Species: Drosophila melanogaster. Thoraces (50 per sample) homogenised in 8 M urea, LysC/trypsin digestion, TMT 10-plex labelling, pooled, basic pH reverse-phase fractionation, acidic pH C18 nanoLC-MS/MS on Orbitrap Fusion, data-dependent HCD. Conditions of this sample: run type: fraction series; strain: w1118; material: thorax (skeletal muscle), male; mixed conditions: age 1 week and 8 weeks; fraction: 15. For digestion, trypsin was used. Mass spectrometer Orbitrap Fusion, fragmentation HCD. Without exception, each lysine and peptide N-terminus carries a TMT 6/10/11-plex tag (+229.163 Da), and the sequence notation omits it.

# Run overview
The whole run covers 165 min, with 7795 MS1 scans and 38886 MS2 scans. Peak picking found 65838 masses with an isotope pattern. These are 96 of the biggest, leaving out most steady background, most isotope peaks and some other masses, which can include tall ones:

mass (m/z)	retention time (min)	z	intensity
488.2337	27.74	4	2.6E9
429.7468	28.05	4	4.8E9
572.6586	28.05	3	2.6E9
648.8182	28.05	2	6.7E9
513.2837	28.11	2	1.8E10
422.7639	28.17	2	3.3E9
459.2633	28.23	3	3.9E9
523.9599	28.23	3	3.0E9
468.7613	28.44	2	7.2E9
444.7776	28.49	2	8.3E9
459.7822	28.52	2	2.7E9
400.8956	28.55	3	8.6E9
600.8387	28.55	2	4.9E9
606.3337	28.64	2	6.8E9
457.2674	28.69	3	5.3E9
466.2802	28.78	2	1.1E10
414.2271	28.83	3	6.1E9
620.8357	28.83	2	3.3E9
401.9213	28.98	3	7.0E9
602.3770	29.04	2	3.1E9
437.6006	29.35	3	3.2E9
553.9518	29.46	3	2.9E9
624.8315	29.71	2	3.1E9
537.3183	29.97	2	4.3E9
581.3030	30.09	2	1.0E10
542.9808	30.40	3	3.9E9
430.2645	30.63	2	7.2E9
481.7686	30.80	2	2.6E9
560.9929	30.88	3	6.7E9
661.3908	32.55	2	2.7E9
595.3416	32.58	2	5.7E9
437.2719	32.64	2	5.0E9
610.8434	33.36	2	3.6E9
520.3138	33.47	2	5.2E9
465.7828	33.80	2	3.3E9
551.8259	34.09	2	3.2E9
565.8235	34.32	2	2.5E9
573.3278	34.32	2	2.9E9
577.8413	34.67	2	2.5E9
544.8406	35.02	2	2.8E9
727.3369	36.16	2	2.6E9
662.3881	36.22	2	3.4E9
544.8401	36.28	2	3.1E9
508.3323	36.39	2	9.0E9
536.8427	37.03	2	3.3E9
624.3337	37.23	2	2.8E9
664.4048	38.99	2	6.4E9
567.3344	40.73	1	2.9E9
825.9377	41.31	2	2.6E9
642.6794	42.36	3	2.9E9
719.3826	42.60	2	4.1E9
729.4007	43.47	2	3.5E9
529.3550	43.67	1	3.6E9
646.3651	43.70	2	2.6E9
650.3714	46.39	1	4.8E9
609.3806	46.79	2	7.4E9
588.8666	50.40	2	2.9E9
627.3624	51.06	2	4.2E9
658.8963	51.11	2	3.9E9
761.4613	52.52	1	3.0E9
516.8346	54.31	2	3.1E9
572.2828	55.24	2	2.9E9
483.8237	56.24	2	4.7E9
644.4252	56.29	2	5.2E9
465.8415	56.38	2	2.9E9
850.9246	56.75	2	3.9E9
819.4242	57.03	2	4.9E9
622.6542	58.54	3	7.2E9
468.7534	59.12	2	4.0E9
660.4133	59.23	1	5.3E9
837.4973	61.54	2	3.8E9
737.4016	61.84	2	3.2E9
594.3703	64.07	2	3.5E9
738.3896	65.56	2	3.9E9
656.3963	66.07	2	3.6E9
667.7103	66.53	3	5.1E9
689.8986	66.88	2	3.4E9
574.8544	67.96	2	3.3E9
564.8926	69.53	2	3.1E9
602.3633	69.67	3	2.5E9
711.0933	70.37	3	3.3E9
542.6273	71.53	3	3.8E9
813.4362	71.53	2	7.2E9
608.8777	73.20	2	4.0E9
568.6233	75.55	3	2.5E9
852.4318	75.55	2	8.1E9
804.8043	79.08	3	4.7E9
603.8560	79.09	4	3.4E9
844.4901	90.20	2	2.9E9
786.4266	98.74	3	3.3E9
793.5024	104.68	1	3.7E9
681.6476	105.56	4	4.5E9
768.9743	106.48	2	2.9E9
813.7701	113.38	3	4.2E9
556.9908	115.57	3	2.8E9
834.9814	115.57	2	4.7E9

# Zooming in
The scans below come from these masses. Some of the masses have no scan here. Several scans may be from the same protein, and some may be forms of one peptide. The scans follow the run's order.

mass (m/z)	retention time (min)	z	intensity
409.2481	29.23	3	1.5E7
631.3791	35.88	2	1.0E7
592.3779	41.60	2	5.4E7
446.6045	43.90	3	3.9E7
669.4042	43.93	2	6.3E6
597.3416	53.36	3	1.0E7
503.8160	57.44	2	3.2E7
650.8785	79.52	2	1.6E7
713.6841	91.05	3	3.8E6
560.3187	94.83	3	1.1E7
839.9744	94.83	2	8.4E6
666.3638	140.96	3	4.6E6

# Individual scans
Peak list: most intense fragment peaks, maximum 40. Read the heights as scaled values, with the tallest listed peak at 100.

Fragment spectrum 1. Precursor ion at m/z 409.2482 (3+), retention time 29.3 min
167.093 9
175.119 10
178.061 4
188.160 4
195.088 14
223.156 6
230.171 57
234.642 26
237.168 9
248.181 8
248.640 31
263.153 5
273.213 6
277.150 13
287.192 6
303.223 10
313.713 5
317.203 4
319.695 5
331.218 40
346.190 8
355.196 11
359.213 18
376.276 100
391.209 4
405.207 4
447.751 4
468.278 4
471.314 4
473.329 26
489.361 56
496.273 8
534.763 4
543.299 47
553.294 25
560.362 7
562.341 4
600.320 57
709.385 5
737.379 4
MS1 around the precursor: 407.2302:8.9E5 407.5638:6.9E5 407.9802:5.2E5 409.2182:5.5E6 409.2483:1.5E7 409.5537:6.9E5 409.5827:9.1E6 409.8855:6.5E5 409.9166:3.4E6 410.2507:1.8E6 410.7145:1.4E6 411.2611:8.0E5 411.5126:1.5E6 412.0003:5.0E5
Possible identities: {"TPDGHIK": 0.99}
Protein: Probable cytochrome P450 6d4 (Cyp6d4, Q9VCW1)
Fragment assignments: 167.093 [GH-CO internal], 195.088 [GH internal], 230.171 [cleaved tag], 303.223 [a1+], 313.713 [y3++], 331.218 [b1+], 376.276 [y1+], 489.361 [y2+], 543.299 [b3+], 600.320 [b4+], 709.385 [a5+], 737.379 [b5+]

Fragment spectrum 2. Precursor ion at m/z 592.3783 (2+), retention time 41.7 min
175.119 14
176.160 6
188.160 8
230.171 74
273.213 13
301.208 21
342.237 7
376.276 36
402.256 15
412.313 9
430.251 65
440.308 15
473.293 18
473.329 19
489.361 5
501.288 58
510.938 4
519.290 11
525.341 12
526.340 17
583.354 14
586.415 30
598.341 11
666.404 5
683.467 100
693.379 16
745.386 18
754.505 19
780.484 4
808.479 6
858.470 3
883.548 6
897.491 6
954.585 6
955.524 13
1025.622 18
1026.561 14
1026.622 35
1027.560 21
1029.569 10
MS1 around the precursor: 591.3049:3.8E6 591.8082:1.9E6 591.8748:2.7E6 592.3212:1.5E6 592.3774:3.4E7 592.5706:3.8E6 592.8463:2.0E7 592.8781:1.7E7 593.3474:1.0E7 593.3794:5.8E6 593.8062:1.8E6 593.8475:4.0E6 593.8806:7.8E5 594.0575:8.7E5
Possible identities: {"AEAPPIK": 0.99}
Protein: Gag protein (gag, Q967T6)
Fragment assignments: 230.171 [cleaved tag], 273.213 [a1+], 301.208 [b1+], 342.237 [y4++], 376.276 [y1+], 402.256 [a2+], 430.251 [b2+], 473.293 [a3+], 489.361 [y2+], 501.288 [b3+], 586.415 [y3+], 598.341 [b4+], 683.467 [y4+], 754.505 [y5+], 780.484 [a6+], 808.479 [b6+], 883.548 [y6+]

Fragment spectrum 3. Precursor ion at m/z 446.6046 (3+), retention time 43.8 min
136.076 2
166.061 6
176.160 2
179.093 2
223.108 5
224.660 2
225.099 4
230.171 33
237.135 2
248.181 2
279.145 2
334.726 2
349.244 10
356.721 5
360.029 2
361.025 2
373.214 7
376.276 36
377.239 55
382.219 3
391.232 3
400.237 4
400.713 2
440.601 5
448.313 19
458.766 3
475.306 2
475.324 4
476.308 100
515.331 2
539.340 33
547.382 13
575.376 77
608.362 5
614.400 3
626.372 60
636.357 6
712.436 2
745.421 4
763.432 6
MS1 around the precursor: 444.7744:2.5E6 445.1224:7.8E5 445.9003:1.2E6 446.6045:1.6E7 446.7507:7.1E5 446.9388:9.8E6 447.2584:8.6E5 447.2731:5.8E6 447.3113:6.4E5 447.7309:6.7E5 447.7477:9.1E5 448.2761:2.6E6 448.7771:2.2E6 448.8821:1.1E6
Possible identities: {"FVVHSYK": 0.99}
Protein: Protein kinase C (Pkc98E, P13678)
Fragment assignments: 136.076 [imm(Y)], 225.099 [HS internal], 230.171 [cleaved tag], 237.135 [VH internal], 349.244 [a1+], 356.721 [b4++], 373.214 [y4-H2O++], 376.276 [y1+], 377.239 [b1+], 382.219 [y4++], 391.232 [b5-H2O++], 400.237 [b5++], 440.601 [parent-H2O+++], 448.313 [a2+], 476.308 [b2+], 539.340 [y2+], 547.382 [a3+], 575.376 [b3+], 608.362 [y3-H2O+], 626.372 [y3+], 712.436 [b4+], 745.421 [y4-H2O+], 763.432 [y4+]

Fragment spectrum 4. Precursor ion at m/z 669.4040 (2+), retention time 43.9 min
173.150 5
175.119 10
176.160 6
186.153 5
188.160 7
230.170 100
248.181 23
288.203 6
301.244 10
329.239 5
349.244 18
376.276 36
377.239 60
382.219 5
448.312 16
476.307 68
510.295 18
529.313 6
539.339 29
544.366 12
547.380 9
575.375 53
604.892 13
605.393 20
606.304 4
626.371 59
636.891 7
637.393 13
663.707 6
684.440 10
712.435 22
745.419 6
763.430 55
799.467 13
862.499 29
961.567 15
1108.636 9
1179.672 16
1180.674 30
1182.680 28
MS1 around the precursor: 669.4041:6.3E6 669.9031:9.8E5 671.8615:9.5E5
Same neutral mass as scan 3, at another charge and at about the same time. The peaks in common include scan 3's b2+, b3+, b4+, y1+, y2+, y3+, y4+ and y4++.
Possible identities: {"FVVHSYK": 0.99}
Protein: Protein kinase C (Pkc98E, P13678)
Fragment assignments: 230.170 [cleaved tag], 349.244 [a1+], 376.276 [y1+], 377.239 [b1+], 382.219 [y4++], 448.312 [a2+], 476.307 [b2+], 539.339 [y2+], 547.380 [a3+], 575.375 [b3+], 626.371 [y3+], 684.440 [a4+], 712.435 [b4+], 745.419 [y4-H2O+], 763.430 [y4+], 799.467 [b5+], 862.499 [y5+], 961.567 [y6+]

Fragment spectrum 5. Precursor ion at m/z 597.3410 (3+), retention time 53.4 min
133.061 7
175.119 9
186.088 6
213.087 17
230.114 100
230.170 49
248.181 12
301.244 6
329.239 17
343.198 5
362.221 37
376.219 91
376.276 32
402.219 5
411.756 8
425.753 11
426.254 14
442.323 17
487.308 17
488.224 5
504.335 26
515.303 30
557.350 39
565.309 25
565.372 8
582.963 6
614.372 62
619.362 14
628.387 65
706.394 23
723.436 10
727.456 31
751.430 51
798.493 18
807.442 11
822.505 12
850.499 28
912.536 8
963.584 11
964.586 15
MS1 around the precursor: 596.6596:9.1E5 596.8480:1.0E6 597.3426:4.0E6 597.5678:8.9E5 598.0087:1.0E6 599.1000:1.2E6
Possible identities: {"DGILVANATSDQK": 0.99}
Protein: Beta-glucuronidase (CG15117, Q6NL66)
Fragment assignments: 230.170 [cleaved tag], 376.276 [y1+], 402.219 [b2+], 487.308 [a3+], 504.335 [y2+], 515.303 [b3+], 619.362 [y3+], 628.387 [b4+], 706.394 [y4+], 727.456 [b5+], 798.493 [b6+], 807.442 [y5+], 912.536 [b7+]

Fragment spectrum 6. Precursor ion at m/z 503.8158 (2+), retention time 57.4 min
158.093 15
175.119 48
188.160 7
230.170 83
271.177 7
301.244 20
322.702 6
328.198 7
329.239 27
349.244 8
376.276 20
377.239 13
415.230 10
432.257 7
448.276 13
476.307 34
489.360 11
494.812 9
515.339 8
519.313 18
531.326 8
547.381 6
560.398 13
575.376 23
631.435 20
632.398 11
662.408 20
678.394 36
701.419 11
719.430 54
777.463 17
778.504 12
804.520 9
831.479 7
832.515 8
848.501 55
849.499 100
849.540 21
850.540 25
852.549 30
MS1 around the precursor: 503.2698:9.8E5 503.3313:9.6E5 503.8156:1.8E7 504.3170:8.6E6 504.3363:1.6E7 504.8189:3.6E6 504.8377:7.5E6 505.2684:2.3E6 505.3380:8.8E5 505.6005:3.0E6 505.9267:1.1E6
Possible identities: {"VFVSGLR": 0.99}
Protein: Gag protein (gag, Q967T6)
Fragment assignments: 158.093 [y1-NH3+], 175.119 [y1+], 230.170 [cleaved tag], 271.177 [y2-NH3+], 301.244 [a1+], 328.198 [y3-NH3+], 329.239 [b1+], 415.230 [y4-NH3+], 432.257 [y4+], 476.307 [b2+], 494.812 [parent-H2O++], 531.326 [y5+], 547.381 [a3+], 575.376 [b3+], 662.408 [b4+], 678.394 [y6+], 701.419 [b5-H2O+], 719.430 [b5+], 804.520 [a6+], 832.515 [b6+]

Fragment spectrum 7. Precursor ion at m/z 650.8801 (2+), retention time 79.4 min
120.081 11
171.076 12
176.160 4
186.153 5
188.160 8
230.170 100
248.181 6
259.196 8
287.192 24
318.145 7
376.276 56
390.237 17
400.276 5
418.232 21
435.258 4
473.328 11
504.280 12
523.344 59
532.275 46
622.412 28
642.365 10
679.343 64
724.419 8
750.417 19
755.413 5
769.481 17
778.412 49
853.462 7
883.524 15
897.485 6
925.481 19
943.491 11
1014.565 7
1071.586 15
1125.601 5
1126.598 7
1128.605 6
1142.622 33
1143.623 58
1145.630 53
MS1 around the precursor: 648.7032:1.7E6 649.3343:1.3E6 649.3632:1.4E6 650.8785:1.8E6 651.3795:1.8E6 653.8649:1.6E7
Possible identities: {"GMNFVFK": 0.99}
Protein: Nuclear pore membrane glycoprotein 210 (Gp210, A1Z6H7)
Fragment assignments: 120.081 [imm(F)], 230.170 [cleaved tag], 259.196 [a1+], 287.192 [b1+], 376.276 [y1+], 390.237 [a2+], 418.232 [b2+], 504.280 [a3+], 523.344 [y2+], 532.275 [b3+], 622.412 [y3+], 642.365 [parent-NH3++], 679.343 [b4+], 750.417 [a5+], 769.481 [y4+], 778.412 [b5+], 883.524 [y5+], 897.485 [a6+], 925.481 [b6+], 1014.565 [y6+]

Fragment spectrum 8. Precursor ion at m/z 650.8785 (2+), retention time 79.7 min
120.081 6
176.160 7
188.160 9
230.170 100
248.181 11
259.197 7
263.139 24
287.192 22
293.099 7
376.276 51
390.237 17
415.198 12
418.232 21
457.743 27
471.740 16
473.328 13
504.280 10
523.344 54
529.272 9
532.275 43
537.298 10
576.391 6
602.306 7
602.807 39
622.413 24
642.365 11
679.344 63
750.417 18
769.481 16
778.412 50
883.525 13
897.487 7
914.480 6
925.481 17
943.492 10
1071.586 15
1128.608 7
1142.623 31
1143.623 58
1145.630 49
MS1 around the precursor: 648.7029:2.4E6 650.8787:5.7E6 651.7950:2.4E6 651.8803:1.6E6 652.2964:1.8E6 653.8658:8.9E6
The same precursor as scan 7 and at about the same time. Shared peaks include scan 7's b4+, b5+, b6+, y1+, y2+, y3+, y4+ and y5+.
Possible identities: {"GMNFVFK": 0.99}
Protein: Nuclear pore membrane glycoprotein 210 (Gp210, A1Z6H7)
Fragment assignments: 120.081 [imm(F)], 230.170 [cleaved tag], 259.197 [a1+], 287.192 [b1+], 376.276 [y1+], 390.237 [a2+], 418.232 [b2+], 504.280 [a3+], 523.344 [y2+], 532.275 [b3+], 622.413 [y3+], 642.365 [parent-NH3++], 679.344 [b4+], 750.417 [a5+], 769.481 [y4+], 778.412 [b5+], 883.525 [y5+], 897.487 [a6+], 925.481 [b6+]

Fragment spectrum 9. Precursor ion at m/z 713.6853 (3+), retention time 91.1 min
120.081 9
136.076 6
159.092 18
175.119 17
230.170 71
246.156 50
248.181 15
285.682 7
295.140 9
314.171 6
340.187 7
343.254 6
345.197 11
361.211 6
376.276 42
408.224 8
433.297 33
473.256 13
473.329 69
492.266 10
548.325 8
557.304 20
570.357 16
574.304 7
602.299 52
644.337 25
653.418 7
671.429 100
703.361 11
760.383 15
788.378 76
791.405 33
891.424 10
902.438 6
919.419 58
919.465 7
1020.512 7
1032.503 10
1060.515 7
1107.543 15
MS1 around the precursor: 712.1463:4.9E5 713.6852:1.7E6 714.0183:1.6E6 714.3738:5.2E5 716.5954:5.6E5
Possible identities: {"NEEWMISTQFSPVDAR": 0.99}
Protein: Uncharacterized protein, isoform D (BcDNA:GH07466, A0A0B4KH77)
Fragment assignments: 120.081 [imm(F)], 159.092 [imm(W)], 175.119 [y1+], 230.170 [cleaved tag], 246.156 [y2+], 473.256 [b2+], 557.304 [y5+], 574.304 [a3+], 602.299 [b3+], 644.337 [y6+], 760.383 [a4+], 788.378 [b4+], 791.405 [y7+], 891.424 [a5+], 902.438 [y8-NH3+], 919.419 [b5+], 919.465 [y8+], 1020.512 [y9+], 1032.503 [b6+], 1107.543 [y10+]

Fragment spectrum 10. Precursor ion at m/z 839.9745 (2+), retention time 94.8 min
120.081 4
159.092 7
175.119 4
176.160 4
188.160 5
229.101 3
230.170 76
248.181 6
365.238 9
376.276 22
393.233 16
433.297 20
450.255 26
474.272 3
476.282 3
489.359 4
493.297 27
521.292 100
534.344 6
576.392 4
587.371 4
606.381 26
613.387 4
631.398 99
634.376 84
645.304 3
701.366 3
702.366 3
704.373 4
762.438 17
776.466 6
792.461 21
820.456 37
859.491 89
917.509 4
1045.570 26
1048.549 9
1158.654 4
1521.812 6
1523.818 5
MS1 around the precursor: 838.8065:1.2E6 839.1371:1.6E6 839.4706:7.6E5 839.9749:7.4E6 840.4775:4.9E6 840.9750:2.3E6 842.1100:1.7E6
Possible identities: {"YGAIWPMPTGK": 0.99}
Protein: beta-N-acetylhexosaminidase (Hexo2, Q9W3C4)
Fragment assignments: 159.092 [imm(W)], 229.101 [PM internal], 230.170 [cleaved tag], 365.238 [a1+], 376.276 [y1+], 393.233 [b1+], 433.297 [y2+], 450.255 [b2+], 493.297 [a3+], 521.292 [b3+], 534.344 [y3+], 606.381 [a4+], 613.387 [y4-H2O+], 631.398 [y4+], 634.376 [b4+], 762.438 [y5+], 792.461 [a5+], 820.456 [b5+], 859.491 [y6+], 917.509 [b6+], 1045.570 [y7+], 1048.549 [b7+], 1158.654 [y8+]

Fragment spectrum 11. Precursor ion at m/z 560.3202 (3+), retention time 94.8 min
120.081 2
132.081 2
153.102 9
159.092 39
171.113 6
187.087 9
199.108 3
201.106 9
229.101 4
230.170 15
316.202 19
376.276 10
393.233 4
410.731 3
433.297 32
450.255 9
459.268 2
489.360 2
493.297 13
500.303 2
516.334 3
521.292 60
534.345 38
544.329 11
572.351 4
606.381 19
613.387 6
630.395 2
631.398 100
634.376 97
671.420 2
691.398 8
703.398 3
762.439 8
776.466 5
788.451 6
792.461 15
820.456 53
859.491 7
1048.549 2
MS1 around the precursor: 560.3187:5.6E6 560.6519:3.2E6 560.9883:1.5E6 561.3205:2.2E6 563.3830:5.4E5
The same neutral mass as scan 10, in a different charge state and at about the same time. Recurring here: that scan's b5+, b7+, y1+, y2+, y3+, y4+, y5+ and y6+.
Possible identities: {"YGAIWPMPTGK": 0.99}
Protein: beta-N-acetylhexosaminidase (Hexo2, Q9W3C4)
Fragment assignments: 159.092 [imm(W)], 171.113 [PT-CO internal], 199.108 [PT internal], 201.106 [PM-CO internal], 229.101 [PM internal], 230.170 [cleaved tag], 316.202 [y4++], 376.276 [y1+], 393.233 [b1+], 433.297 [y2+], 450.255 [b2+], 493.297 [a3+], 516.334 [y3-H2O+], 521.292 [b3+], 534.345 [y3+], 606.381 [a4+], 613.387 [y4-H2O+], 631.398 [y4+], 634.376 [b4+], 762.439 [y5+], 792.461 [a5+], 820.456 [b5+], 859.491 [y6+], 1048.549 [b7+]

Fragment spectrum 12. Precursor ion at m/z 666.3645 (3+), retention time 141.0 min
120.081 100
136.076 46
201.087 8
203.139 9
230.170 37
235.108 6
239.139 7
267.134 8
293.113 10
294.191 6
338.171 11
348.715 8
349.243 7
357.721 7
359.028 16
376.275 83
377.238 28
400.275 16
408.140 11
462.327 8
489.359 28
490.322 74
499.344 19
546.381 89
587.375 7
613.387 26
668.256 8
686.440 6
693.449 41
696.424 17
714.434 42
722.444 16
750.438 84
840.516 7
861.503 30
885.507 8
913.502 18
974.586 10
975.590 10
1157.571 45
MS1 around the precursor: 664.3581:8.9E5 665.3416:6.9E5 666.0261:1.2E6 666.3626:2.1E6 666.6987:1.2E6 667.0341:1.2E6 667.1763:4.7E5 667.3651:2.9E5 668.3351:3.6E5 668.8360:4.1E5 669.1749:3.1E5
Possible identities: {"FLPYYEDFFGIK": 0.99}
Protein: Uncharacterized protein, isoform D (BcDNA:GH07466, A0A0B4KH77)
Fragment assignments: 120.081 [imm(F)], 136.076 [imm(Y)], 230.170 [cleaved tag], 293.113 [YE internal], 349.243 [a1+], 376.275 [y1+], 377.238 [b1+], 408.140 [YED internal], 462.327 [a2+], 489.359 [y2+], 490.322 [b2+], 546.381 [y3+], 587.375 [b3+], 668.256 [PYYED internal], 693.449 [y4+], 722.444 [a4+], 750.438 [b4+], 840.516 [y5+], 885.507 [a5+], 913.502 [b5+], 1157.571 [b7+]

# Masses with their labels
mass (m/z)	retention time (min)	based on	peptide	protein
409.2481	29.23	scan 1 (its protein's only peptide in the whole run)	TPDGHIK	Cyp6d4 (rests on one peptide)
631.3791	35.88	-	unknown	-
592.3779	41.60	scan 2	AEAPPIK	gag
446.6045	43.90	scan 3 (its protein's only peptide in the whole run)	FVVHSYK	Pkc98E (rests on one peptide)
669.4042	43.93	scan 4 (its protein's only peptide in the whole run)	FVVHSYK	Pkc98E (rests on one peptide)
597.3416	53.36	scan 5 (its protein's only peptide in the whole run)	DGILVANATSDQK	Beta-glucuronidase (Q6NL66) (rests on one peptide)
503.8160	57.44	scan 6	VFVSGLR	gag
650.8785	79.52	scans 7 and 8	GMNFVFK	Gp210
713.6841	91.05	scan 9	NEEWMISTQFSPVDAR	Uncharacterized protein, isoform D (A0A0B4KH77)
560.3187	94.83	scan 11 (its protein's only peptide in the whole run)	YGAIWPMPTGK	Hexo2 (rests on one peptide)
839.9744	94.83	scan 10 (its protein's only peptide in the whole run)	YGAIWPMPTGK	Hexo2 (rests on one peptide)
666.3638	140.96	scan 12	FLPYYEDFFGIK	Uncharacterized protein, isoform D (A0A0B4KH77)

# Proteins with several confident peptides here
- Scans 2 and 6: 2 peptides of Gag protein (gag, Q967T6). These scans cover residues 93-99 and 258-264 of its 454 residues.
- Scans 9 and 12: 2 peptides of Uncharacterized protein, isoform D (BcDNA:GH07466, A0A0B4KH77). These scans cover residues 422-437 and 542-553 of its 1194 residues.